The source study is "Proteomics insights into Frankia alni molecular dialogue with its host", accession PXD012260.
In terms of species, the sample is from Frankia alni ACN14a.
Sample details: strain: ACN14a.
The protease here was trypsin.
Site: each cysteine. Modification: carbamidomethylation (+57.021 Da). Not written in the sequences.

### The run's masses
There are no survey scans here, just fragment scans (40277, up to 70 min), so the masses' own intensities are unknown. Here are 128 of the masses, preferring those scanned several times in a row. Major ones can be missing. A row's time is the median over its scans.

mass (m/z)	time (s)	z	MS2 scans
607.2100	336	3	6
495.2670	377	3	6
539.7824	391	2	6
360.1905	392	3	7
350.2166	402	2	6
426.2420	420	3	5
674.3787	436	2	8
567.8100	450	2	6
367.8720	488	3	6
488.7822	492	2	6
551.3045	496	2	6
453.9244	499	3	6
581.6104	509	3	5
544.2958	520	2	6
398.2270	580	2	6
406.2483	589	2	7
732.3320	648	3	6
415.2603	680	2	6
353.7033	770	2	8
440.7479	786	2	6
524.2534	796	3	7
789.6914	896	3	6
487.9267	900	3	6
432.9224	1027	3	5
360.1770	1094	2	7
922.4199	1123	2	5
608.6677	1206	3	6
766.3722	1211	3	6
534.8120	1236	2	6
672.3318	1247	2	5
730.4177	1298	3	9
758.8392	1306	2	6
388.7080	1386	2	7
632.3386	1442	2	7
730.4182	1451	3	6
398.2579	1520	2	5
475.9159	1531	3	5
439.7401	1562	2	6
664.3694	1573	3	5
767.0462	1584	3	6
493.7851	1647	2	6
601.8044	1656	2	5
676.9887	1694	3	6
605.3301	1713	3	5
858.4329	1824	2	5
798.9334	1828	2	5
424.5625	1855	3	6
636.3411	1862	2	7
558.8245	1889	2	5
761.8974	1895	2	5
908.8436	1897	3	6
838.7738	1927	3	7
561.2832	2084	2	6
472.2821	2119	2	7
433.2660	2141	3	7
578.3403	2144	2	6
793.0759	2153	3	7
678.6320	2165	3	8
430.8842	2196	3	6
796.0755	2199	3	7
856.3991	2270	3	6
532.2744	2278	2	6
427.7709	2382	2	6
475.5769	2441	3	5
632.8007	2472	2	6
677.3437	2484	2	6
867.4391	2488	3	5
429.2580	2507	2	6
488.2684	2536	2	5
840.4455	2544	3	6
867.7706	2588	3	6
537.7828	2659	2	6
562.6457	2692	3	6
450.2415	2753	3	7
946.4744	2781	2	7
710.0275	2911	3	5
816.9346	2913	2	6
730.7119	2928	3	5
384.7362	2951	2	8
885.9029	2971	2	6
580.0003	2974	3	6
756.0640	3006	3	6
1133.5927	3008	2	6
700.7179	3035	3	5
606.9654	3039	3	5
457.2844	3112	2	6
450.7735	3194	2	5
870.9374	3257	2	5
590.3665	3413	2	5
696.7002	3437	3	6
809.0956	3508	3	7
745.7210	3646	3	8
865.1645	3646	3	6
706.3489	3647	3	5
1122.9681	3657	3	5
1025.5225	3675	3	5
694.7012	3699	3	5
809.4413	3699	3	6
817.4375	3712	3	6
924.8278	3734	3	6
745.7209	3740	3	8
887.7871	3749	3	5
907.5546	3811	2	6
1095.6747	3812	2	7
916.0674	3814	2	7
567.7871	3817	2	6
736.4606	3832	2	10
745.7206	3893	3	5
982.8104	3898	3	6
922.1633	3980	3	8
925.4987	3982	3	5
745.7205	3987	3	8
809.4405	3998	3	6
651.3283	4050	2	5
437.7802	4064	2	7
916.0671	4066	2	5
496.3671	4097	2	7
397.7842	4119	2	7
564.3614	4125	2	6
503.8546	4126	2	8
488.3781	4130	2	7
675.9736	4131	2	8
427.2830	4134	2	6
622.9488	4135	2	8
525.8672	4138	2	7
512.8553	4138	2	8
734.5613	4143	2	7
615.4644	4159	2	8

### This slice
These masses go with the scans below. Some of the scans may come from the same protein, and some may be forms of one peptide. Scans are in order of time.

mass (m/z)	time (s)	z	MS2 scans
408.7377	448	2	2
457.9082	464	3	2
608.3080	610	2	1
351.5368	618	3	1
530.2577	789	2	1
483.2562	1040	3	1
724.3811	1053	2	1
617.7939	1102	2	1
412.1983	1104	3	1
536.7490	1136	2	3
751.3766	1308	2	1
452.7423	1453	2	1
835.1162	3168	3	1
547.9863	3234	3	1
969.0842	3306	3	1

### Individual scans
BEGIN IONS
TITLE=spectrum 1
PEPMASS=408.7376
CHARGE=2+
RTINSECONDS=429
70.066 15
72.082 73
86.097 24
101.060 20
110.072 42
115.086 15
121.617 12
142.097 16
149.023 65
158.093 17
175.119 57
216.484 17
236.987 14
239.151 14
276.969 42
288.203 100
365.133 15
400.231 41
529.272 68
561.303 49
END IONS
Peak identities:
ion	m/z
Imm-V	72.082
Imm-L/I	86.097
y1-NH3	158.093
y1	175.119
b2-NH3	239.151
y2	288.203
b4	400.231
b5	529.272
y5	561.303
Ranked matches:
1. VRSGELR	high, 98%

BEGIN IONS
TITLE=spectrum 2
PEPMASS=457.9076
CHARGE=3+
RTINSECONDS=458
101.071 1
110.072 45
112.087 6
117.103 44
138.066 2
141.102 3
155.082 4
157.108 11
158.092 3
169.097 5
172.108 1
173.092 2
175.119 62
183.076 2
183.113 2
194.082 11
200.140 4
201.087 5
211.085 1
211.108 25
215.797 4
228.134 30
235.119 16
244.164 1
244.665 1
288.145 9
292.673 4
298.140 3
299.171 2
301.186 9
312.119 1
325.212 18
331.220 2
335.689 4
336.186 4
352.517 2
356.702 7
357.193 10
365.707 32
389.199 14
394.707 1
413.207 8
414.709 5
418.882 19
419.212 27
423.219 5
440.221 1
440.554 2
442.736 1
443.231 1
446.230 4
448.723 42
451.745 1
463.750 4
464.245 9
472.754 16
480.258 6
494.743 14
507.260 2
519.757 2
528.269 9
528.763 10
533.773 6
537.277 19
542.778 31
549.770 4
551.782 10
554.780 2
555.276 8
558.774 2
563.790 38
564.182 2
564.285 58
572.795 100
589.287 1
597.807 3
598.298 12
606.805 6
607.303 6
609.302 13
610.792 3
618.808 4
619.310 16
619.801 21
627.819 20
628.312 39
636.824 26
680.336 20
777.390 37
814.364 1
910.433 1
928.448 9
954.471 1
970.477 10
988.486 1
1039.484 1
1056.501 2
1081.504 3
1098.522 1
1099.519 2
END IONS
Peak identities:
ion	m/z
Imm-Q	101.071
Imm-R-NH3	112.087
y1-H2O	157.108
y1-NH3	158.092
int AE-CO	173.092
y1	175.119
int AE-H2O	183.076
a2	200.140
int AE	201.087
b2-NH3	211.108
b2	228.134
y3^2	244.164
y4-NH3^2	292.673
b3	299.171
y4^2	301.186
y2	331.220
y5-H2O^2	356.702
y5-NH3^2	357.193
y5^2	365.707
y6-NH3^2	414.709
y6^2	423.219
y7-H2O^2	463.750
y7-NH3^2	464.245
y7^2	472.754
y8-H2O^2	528.269
y8-NH3^2	528.763
y8^2	537.277
y9-H2O^2	563.790
y9-NH3^2	564.285
y9^2	572.795
y10-H2O^2	627.819
y10-NH3^2	628.312
y10^2	636.824
Ranked matches:
1. VQAEVDENRRR	high, 99%
Likely co-fragmented peptide: HPAEYAAR, charge 2, m/z 457.73; its peaks: b2 235.119, y4 480.258, y5 609.302, y6 680.336, y7 777.390

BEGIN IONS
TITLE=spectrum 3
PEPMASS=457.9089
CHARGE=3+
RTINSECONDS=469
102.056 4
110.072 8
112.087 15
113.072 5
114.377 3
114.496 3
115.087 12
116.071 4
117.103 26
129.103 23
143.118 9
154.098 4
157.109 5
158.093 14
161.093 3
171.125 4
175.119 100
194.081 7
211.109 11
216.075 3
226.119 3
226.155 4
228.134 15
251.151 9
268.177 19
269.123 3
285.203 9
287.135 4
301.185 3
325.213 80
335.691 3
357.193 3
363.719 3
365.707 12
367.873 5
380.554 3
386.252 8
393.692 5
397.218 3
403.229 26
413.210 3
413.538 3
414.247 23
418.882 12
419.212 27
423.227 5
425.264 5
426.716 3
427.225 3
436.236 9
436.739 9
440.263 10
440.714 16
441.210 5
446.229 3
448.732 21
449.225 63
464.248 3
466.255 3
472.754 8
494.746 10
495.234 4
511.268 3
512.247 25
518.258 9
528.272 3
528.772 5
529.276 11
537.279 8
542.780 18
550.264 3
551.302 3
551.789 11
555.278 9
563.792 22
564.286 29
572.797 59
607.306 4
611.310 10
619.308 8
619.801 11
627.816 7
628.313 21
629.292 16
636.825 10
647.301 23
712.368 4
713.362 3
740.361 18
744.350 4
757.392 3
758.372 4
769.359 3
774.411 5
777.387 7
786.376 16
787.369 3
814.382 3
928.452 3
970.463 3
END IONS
Same precursor as scan 2 and at about the same time. Recurring here: that scan's y1, y4^2, y5^2, y6^2, y7^2, y8^2, y9^2 and y10^2.
Peak identities:
ion	m/z
Imm-E	102.056
Imm-R-NH3	112.087
y1-H2O	157.109
y1-NH3	158.093
y1	175.119
b2-NH3	211.109
b2	228.134
y4^2	301.185
y5-NH3^2	357.193
y5^2	365.707
y6^2	423.227
y7-NH3^2	464.248
y7^2	472.754
b9-H2O^2	512.247
y8-H2O^2	528.272
y8-NH3^2	528.772
y8^2	537.279
y9-H2O^2	563.792
y9-NH3^2	564.286
y9^2	572.797
y10-H2O^2	627.816
y10-NH3^2	628.313
y10^2	636.825
Ranked matches:
1. VQAEVDENRRR	high, 99%

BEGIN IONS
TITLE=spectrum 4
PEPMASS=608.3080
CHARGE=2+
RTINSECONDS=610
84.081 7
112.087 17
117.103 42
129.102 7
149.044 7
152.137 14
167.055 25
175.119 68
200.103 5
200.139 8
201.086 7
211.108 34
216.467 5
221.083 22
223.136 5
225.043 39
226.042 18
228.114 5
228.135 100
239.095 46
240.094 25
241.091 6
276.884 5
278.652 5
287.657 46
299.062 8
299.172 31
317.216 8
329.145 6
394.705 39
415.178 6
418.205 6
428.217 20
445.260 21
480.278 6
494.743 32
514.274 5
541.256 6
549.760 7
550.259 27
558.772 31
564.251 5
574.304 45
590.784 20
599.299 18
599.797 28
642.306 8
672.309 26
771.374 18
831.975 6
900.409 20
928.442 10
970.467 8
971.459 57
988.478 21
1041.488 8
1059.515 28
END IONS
Relative to scan 2, the neutral mass is about 156.10 Da lighter. Shared peaks include scan 2's b2, b3 and y1. Shifted by that mass, divided by the ion's charge: scan 2's y7^2 to 394.705 (y6^2 here), y9^2 to 494.743 (y8^2 here), y10^2 to 558.772 (y9^2 here).
Peak identities:
ion	m/z
Imm-R-NH3	112.087
y1	175.119
int QA	200.103
a2	200.139
int AE	201.086
b2-NH3	211.108
b2	228.135
b3	299.172
int QAE	329.145
y6^2	394.705
int AEVD	415.178
b4	428.217
y3	445.260
y8^2	494.743
y9-H2O^2	549.760
y9-NH3^2	550.259
y9^2	558.772
y4	574.304
p-H2O^2	599.299
p-NH3^2	599.797
b6	642.306
y5-NH3	672.309
y6-NH3	771.374
y7-NH3	900.409
y8-H2O	970.467
y8-NH3	971.459
y8	988.478
b9	1041.488
Ranked matches:
1. VQAEVDENRR	high, 99%

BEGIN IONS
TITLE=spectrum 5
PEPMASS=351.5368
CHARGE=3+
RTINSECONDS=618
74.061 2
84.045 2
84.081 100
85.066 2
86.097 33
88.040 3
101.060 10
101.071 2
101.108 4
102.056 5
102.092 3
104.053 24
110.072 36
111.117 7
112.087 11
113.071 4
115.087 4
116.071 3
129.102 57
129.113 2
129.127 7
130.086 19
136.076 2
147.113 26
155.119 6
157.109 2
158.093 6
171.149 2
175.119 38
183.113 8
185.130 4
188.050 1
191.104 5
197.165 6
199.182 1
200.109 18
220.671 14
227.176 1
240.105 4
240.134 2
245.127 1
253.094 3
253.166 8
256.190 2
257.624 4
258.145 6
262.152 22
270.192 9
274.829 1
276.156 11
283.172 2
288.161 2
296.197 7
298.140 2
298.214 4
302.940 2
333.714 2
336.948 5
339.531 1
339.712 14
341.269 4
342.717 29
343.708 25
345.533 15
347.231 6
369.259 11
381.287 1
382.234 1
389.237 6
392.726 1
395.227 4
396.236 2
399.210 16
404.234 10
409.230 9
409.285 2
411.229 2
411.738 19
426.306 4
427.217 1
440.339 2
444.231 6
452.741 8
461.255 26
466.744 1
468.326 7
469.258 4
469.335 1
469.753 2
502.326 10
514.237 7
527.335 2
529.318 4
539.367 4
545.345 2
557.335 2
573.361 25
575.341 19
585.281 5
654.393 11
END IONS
Peak identities:
ion	m/z
Imm-L/I	86.097
Imm-D	88.040
Imm-H	110.072
Imm-R-NH3	112.087
Imm-R	129.113
y1-H2O	157.109
y1-NH3	158.093
y1	175.119
y3-H2O^2	191.104
y3^2	200.109
y2-NH3	245.127
b2-NH3	253.166
y4^2	257.624
y2	262.152
b2	270.192
a3	341.269
p-H2O^3	345.533
b3	369.259
y3	399.210
y8-H2O^2	461.255
b4	468.326
y4	514.237
b5	539.367
y5	585.281
b6	654.393
Ranked matches:
1. LRVVADHSR	high, 99%

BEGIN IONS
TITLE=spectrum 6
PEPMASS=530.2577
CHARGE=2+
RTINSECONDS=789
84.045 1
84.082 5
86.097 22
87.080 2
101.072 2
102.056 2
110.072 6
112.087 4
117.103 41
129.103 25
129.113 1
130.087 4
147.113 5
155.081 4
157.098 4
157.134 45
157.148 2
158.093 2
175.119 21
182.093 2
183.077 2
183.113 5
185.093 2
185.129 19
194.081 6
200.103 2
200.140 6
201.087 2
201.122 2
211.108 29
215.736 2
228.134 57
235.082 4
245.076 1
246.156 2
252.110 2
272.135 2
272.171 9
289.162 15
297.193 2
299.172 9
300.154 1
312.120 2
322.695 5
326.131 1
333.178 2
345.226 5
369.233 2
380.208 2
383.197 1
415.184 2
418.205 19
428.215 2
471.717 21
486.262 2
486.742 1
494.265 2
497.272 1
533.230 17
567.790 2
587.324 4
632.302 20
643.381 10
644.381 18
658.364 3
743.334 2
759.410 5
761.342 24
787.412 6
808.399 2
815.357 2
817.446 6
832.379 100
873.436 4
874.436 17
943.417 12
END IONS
Relative to scan 4, this peptide measures about 156.10 Da lighter. The peaks in common include scan 4's b2, b3, b4 and y1. Shifted by that mass: that scan's y3 to 289.162 (y2 here), y4 to 418.205 (y3 here), y8 to 832.379 (y7 here).
Peak identities:
ion	m/z
Imm-E-H2O	84.045
Imm-Q	101.072
Imm-E	102.056
Imm-R-NH3	112.087
Imm-R	129.113
y1-NH3	158.093
y1	175.119
int AE-H2O	183.077
int QA	200.103
a2	200.140
int AE	201.087
b2-NH3	211.108
b2	228.134
int DE	245.076
y2-NH3	272.135
y2	289.162
b3	299.172
y3	418.205
b4	428.215
y8-H2O^2	471.717
y4	533.230
y5	632.302
y6-H2O	743.334
y6	761.342
y7-NH3	815.357
y7	832.379
y8-NH3	943.417
Ranked matches:
1. VQAEVDENR	high, 99%
Likely co-fragmented peptide: ALDDPAKAEK, charge 2, m/z 529.28; its peaks: y1 147.113, b2 185.129, b3 300.154, b4 415.184, y6 643.381, y8 873.436

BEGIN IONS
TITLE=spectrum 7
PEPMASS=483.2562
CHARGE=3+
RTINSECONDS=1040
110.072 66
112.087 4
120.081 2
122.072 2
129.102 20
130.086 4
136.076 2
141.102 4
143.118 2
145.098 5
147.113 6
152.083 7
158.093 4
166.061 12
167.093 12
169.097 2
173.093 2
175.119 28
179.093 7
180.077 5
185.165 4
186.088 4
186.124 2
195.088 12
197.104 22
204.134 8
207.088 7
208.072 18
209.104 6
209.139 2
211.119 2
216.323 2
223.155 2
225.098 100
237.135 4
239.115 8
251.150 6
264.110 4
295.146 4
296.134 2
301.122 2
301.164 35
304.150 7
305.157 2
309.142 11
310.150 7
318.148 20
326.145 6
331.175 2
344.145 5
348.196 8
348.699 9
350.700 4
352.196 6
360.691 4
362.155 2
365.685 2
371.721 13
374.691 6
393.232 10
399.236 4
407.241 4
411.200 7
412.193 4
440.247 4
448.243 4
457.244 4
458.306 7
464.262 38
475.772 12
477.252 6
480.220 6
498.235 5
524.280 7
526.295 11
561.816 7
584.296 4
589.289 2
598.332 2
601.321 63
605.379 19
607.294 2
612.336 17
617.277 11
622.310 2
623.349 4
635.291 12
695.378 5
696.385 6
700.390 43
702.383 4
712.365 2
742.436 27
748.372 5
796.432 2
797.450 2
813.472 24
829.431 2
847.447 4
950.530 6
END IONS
Peak identities:
ion	m/z
Imm-H	110.072
Imm-R-NH3	112.087
Imm-F	120.081
int TA-CO	145.098
y1-NH3	158.093
int TA	173.093
y1	175.119
a2	197.104
b2-H2O	207.088
int HA	209.104
int VH-CO	209.139
int HT-CO	211.119
int HL-CO	223.155
b2	225.098
int VH	237.135
int HT	239.115
int HL	251.150
y5^2	301.164
y2-NH3	305.157
b6-H2O^2	309.142
int HTA	310.150
b6^2	318.148
b3	326.145
y6^2	350.700
int THL	352.196
b7-H2O^2	365.685
b7^2	374.691
y7^2	407.241
int HTAT	411.200
y4	464.262
y8^2	475.772
p-H2O^3	477.252
b5-H2O	480.220
b5	498.235
y9^2	526.295
y10^2	561.816
y5-NH3	584.296
y5	601.321
a6	607.294
y11^2	612.336
b6-H2O	617.277
b6	635.291
y6	700.390
b7	748.372
y7	813.472
b8-H2O	829.431
b8	847.447
y8	950.530
Ranked matches:
1. SHTATHLVHAAFR	high, 99%

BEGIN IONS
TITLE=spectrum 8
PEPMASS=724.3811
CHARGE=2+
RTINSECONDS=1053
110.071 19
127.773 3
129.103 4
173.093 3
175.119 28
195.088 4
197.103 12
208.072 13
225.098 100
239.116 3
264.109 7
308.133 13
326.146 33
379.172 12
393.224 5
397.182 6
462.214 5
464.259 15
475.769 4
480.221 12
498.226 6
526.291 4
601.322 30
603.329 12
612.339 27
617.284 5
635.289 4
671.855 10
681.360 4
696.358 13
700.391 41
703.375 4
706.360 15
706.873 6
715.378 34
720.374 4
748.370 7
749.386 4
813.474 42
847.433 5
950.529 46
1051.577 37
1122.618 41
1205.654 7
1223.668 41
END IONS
Same neutral mass as scan 7, in a different charge state and at about the same time. The peaks in common include that scan's y4, y5, y6, y7, y8, y8^2, y9^2 and y11^2.
Peak identities:
ion	m/z
Imm-H	110.071
int TA	173.093
y1	175.119
a2	197.103
b2	225.098
int HT	239.116
b3-H2O	308.133
b3	326.146
b4-H2O	379.172
y3	393.224
b4	397.182
y4	464.259
y8^2	475.769
b5-H2O	480.221
b5	498.226
y9^2	526.291
y5	601.322
y11-H2O^2	603.329
y11^2	612.339
b6-H2O	617.284
b6	635.289
y12-H2O^2	671.855
y6	700.391
p-H2O^2	715.378
a7	720.374
b7	748.370
y7	813.474
b8	847.433
y8	950.529
y9	1051.577
y10	1122.618
y11-H2O	1205.654
y11	1223.668
Ranked matches:
1. SHTATHLVHAAFR	high, 99%

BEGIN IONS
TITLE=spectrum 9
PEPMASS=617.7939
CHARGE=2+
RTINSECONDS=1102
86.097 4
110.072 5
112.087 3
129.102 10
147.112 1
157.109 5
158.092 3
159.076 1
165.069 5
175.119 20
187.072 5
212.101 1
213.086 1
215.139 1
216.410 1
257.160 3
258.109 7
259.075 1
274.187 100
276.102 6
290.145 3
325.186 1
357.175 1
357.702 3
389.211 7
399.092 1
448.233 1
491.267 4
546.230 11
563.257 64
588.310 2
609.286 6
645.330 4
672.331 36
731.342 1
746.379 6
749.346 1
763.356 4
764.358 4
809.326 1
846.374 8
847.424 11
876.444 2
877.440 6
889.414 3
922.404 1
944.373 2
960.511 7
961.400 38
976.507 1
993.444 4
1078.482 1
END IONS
Peak identities:
ion	m/z
Imm-R-NH3	112.087
y1-H2O	157.109
y1-NH3	158.092
int AD-CO	159.076
y1	175.119
int AD	187.072
int DP	213.086
y2-NH3	257.160
y2	274.187
b7-H2O^2	357.175
y3	389.211
b4	448.233
b5-NH3	546.230
b5	563.257
p-NH3^2	609.286
y6	672.331
b7	731.342
b8	846.374
b9-NH3	944.373
b9	961.400
y10	1078.482
Ranked matches:
1. RYGADPADDVR	high, 99%

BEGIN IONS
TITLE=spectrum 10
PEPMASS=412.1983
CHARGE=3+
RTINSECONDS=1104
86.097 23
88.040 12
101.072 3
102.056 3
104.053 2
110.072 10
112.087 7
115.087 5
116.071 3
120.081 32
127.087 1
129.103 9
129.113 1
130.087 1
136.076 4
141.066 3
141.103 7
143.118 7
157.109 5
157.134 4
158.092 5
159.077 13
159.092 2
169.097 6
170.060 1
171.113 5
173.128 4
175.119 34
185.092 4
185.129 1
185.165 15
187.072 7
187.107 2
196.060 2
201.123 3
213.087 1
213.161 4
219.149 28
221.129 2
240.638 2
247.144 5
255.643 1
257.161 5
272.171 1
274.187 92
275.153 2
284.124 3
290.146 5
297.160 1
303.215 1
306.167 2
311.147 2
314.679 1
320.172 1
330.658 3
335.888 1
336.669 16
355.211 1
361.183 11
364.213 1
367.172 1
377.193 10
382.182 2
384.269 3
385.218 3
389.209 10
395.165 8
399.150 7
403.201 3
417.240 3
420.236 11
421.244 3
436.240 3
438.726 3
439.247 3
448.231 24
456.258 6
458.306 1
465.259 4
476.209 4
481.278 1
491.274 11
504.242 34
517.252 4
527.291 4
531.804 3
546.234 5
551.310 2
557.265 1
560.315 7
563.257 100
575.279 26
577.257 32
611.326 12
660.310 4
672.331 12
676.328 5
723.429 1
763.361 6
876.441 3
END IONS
Same neutral mass as scan 9, in a different charge state and at about the same time. The peaks in common include scan 9's b4, b5, y1, y2 and y6.
Peak identities:
ion	m/z
Imm-D	88.040
Imm-R-NH3	112.087
a1	129.113
Imm-Y	136.076
int PA-CO	141.103
y1-H2O	157.109
y1-NH3	158.092
int AD-CO	159.077
int PA	169.097
y1	175.119
int DP-CO	185.092
int AD	187.072
int DP	213.087
y2-NH3	257.161
y2	274.187
int ADP	284.124
b2	320.172
b6^2	330.658
y6^2	336.669
b3	377.193
int DPAD	399.150
a4	420.236
b4	448.231
y4	504.242
b5-NH3	546.234
y5-H2O	557.265
b5	563.257
y5	575.279
b6	660.310
y6	672.331
Ranked matches:
1. RYGADPADDVR	high, 99%

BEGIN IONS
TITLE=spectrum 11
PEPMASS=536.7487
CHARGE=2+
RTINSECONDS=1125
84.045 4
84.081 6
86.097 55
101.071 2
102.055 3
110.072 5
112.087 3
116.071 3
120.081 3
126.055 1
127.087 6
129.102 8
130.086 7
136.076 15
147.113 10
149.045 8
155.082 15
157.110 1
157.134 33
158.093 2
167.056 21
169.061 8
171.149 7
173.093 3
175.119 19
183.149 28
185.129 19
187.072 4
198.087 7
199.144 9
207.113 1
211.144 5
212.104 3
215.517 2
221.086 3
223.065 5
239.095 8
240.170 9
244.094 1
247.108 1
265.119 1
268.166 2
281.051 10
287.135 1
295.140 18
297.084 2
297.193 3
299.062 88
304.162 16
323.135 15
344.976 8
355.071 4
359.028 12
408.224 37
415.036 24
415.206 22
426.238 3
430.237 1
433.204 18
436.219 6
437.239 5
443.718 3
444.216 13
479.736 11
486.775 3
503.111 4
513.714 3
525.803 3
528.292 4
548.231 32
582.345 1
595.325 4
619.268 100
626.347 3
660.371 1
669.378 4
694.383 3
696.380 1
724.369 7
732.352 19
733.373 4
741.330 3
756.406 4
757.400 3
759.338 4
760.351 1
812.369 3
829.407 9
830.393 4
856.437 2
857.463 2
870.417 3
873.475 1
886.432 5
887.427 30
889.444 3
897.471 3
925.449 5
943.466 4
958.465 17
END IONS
Peak identities:
ion	m/z
Imm-E-H2O	84.045
Imm-L/I	86.097
a1	102.055
Imm-R-NH3	112.087
y1-H2O	157.110
y1-NH3	158.093
b2-H2O	169.061
y1	175.119
b2	187.072
int GGP	212.104
b3	244.094
int GPI	268.166
y2-NH3	287.135
y2	304.162
b4-H2O	323.135
y7^2	415.206
y3	433.204
b5-H2O	436.219
y8^2	443.718
y4	548.231
y5	619.268
y6	732.352
y7-NH3	812.369
y7	829.407
y8	886.432
y9-H2O	925.449
Ranked matches:
1. EGGPIADEER	high, 99%

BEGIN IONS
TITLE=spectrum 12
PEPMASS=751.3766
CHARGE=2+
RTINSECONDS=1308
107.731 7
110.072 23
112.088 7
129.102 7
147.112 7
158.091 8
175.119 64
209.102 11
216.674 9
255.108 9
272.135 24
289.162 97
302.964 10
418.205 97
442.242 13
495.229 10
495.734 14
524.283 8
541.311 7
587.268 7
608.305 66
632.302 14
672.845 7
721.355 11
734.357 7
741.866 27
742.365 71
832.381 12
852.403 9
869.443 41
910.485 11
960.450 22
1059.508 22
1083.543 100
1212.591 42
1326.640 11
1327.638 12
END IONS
Peak identities:
ion	m/z
Imm-R-NH3	112.088
y1-NH3	158.091
y1	175.119
y2-NH3	272.135
y2	289.162
y3	418.205
b4	442.242
b5-NH3	524.283
b5	541.311
y10^2	608.305
y5	632.302
p-H2O^2	741.866
p-NH3^2	742.365
y7	832.381
b8	869.443
y8	960.450
y9	1059.508
b10	1083.543
b11	1212.591
b12	1326.640
b12 iso1	1327.638
Ranked matches:
1. LGDRVQAEVDENR at M+1	high, 99%

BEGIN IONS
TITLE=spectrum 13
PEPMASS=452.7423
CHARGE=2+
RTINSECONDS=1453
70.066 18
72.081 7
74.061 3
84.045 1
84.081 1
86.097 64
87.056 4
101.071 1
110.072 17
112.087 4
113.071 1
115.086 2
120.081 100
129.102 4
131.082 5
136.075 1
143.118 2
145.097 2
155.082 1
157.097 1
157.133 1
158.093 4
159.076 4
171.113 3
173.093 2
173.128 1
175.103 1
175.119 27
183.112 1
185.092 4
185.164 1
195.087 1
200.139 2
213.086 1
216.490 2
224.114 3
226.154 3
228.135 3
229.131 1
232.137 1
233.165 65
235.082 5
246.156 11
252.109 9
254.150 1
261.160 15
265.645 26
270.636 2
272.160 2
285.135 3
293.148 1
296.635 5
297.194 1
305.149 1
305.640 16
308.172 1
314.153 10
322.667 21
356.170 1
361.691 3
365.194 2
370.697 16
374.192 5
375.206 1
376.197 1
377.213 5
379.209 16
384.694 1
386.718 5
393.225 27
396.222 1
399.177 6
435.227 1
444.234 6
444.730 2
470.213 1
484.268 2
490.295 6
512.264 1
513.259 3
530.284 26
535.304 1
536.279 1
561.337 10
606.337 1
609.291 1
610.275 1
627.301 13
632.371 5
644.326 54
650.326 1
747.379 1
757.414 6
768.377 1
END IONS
Peak identities:
ion	m/z
Imm-L/I	86.097
Imm-N	87.056
Imm-H	110.072
Imm-R-NH3	112.087
Imm-F	120.081
y1-NH3	158.093
y1	175.119
int LN-CO	200.139
int NH-CO	224.114
int LN	228.135
y2-NH3	229.131
a2	233.165
y2	246.156
int NH	252.109
b2	261.160
y4^2	265.645
int HF	285.135
y5-NH3^2	314.153
y5^2	322.667
int HFA	356.170
int LNH	365.194
y6-NH3^2	370.697
b3	375.206
y3-NH3	376.197
y6^2	379.209
y3	393.225
int NHF	399.177
p-NH3^2	444.234
int NHFA	470.213
a4	484.268
b4	512.264
y4-NH3	513.259
y4	530.284
y5-NH3	627.301
y5	644.326
y6	757.414
Ranked matches:
1. FLNHFAR	high, 99%

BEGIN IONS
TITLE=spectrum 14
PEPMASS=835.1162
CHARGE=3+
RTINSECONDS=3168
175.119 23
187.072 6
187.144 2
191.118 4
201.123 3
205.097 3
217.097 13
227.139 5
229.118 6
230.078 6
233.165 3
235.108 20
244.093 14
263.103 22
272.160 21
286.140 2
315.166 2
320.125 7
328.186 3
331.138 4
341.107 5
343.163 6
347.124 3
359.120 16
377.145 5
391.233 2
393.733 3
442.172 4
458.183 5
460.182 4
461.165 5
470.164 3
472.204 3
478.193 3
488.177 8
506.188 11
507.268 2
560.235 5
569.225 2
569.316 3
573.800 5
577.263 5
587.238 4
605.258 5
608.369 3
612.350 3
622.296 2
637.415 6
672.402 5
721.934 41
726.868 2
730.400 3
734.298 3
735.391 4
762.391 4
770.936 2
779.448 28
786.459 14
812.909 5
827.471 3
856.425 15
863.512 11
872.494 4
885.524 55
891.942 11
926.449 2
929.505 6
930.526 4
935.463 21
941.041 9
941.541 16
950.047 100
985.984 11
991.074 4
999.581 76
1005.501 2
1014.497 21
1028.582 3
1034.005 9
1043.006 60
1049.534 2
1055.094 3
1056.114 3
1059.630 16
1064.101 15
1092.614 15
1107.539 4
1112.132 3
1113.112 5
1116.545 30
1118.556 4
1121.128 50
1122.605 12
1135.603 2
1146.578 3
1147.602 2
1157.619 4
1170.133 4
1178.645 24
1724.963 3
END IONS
Peak identities:
ion	m/z
y1	175.119
int GE	187.072
int EV-CO	201.123
int EV	229.118
int DGG	230.078
a2	235.108
int GGE	244.093
b2	263.103
int GEV	286.140
b3	320.125
int VEV	328.186
int DVQ	343.163
int DGGE	359.120
b4	377.145
a5	478.193
b5-H2O	488.177
b5	506.188
a6	577.263
b6	605.258
y10^2	608.369
y5	637.415
y11^2	672.402
y12^2	721.934
b7	734.298
y13-NH3^2	770.936
y13^2	779.448
y14-NH3^2	827.471
y7	863.512
y15^2	885.524
y16-H2O^2	941.041
y16-NH3^2	941.541
y16^2	950.047
y17-NH3^2	991.074
y17^2	999.581
y18-H2O^2	1055.094
y9	1059.630
y18^2	1064.101
y19^2	1092.614
y20^2	1121.128
y21-NH3^2	1170.133
y21^2	1178.645
Ranked matches:
1. FDGGEVEVLDVQRPVPELVLHR	high, 99%

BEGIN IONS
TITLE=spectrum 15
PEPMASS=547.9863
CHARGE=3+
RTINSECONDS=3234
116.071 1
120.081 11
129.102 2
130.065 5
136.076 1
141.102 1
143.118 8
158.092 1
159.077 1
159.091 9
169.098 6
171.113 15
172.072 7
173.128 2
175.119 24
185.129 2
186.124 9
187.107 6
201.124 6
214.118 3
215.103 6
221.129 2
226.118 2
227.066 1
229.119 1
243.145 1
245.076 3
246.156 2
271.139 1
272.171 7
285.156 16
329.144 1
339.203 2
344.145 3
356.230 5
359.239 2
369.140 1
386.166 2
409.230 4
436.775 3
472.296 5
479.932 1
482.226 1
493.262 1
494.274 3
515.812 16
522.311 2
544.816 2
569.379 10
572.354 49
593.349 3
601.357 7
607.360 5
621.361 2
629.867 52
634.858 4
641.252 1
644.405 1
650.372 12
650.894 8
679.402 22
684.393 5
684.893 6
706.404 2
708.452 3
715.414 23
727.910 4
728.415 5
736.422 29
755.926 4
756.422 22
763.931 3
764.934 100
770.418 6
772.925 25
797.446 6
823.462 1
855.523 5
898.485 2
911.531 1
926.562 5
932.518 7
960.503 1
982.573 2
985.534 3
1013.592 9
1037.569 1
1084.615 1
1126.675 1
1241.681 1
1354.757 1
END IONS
Peak identities:
ion	m/z
Imm-F	120.081
a2	143.118
y1-NH3	158.092
int SA	159.077
b2	171.113
int GN	172.072
int LS-CO	173.128
y1	175.119
int LA	185.129
int NV-CO	186.124
int VD-CO	187.107
int LS	201.124
int NV	214.118
int VD	215.103
int DL	229.119
y2	246.156
int GNV	271.139
b3	285.156
int NVD	329.144
y3	359.239
int GNVD	386.166
y7^2	436.775
y8^2	472.296
b5-NH3	482.226
y9^2	515.812
y5	569.379
y10^2	572.354
y11^2	629.867
y12^2	679.402
y6-NH3	708.452
y13-NH3^2	727.910
y13-NH3^2 iso1	728.415
y13^2	736.422
y14-H2O^2	755.926
y14-NH3^2	756.422
y14^2	764.934
y7-NH3	855.523
y8-NH3	926.562
y9-NH3	1013.592
y10-NH3	1126.675
Ranked matches:
1. IGNVDLSAFRPILAR	high, 99%
Likely co-fragmented peptide: QDDLWSTFGALHPR, charge 3, m/z 548.27; its peaks: y2 272.171, y3 409.230, y4 522.311, y5 593.349, y6 650.372, y7 797.446, y8 898.485

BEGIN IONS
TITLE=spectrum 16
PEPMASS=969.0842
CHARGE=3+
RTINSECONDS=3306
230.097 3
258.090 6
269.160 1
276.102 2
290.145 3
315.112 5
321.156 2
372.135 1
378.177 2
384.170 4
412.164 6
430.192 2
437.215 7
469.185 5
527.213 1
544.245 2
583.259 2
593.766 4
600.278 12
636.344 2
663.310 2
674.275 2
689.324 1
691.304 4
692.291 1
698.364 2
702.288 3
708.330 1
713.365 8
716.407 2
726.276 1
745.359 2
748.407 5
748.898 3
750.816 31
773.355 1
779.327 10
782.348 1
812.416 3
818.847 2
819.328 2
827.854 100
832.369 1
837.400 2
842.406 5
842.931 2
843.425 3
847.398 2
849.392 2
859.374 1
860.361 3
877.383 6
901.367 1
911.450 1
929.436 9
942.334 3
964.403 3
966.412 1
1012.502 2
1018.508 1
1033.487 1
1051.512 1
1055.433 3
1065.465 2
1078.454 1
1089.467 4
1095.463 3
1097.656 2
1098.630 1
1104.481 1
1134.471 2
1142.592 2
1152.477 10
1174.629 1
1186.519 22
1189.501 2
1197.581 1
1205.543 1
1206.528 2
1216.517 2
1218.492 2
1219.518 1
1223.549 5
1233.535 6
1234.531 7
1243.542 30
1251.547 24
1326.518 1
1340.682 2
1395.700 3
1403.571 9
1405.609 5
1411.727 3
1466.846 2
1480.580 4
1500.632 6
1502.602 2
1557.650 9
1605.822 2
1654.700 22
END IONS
Peak identities:
ion	m/z
int PC-CO	230.097
int PC	258.090
int SMG	276.102
y2	290.145
int GPC	315.112
int GPCG	372.135
int PGPC	412.164
b4	430.192
y3	437.215
int PGPCG	469.185
b5-NH3	527.213
y9^2	593.766
y4	600.278
a6	663.310
b6-NH3	674.275
b6	691.304
y11^2	702.288
y5	713.365
y12^2	750.816
y13^2	779.327
y14-H2O^2	818.847
y14^2	827.854
y6	842.406
a7	849.392
b7-H2O	859.374
b16^2	860.361
b7	877.383
y7	929.436
y8	1089.467
b9	1095.463
b10-H2O	1134.471
b10	1152.477
y9	1186.519
a11	1223.549
b11-H2O	1233.535
b11-NH3	1234.531
y10	1243.542
b11	1251.547
y11	1403.571
b13	1405.609
y12	1500.632
y13	1557.650
y14	1654.700
Ranked matches:
1. GKEDNFWSMGVPGPCGPCSEIYFDR	high, 99%

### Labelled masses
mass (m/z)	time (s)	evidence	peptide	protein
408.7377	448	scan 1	VRSGELR	alaS
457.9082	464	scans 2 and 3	VQAEVDENRRR	alaS
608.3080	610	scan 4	VQAEVDENRR	alaS
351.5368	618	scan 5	LRVVADHSR	alaS
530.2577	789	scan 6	VQAEVDENR	alaS
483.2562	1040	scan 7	SHTATHLVHAAFR	alaS
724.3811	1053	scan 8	SHTATHLVHAAFR	alaS
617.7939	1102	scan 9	RYGADPADDVR	alaS
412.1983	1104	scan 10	RYGADPADDVR	alaS
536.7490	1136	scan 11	EGGPIADEER	alaS
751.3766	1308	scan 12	LGDRVQAEVDENR at M+1	alaS
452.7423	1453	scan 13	FLNHFAR	alaS
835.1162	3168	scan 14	FDGGEVEVLDVQRPVPELVLHR	alaS
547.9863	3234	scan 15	IGNVDLSAFRPILAR	alaS
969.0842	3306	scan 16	GKEDNFWSMGVPGPCGPCSEIYFDR	alaS

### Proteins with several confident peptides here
- Scans 1, 2, 3, 4, 5, 6, 7, 8, 9, 10, 11, 12, 13, 14, 15 and 16: 13 peptides of Alanine--tRNA ligase (alaS, Q0RF65). These scans cover residues 10-16, 147-171, 178-187, 259-278, 437-451, 515-536, 539-560 and 565-577 of its 881 residues.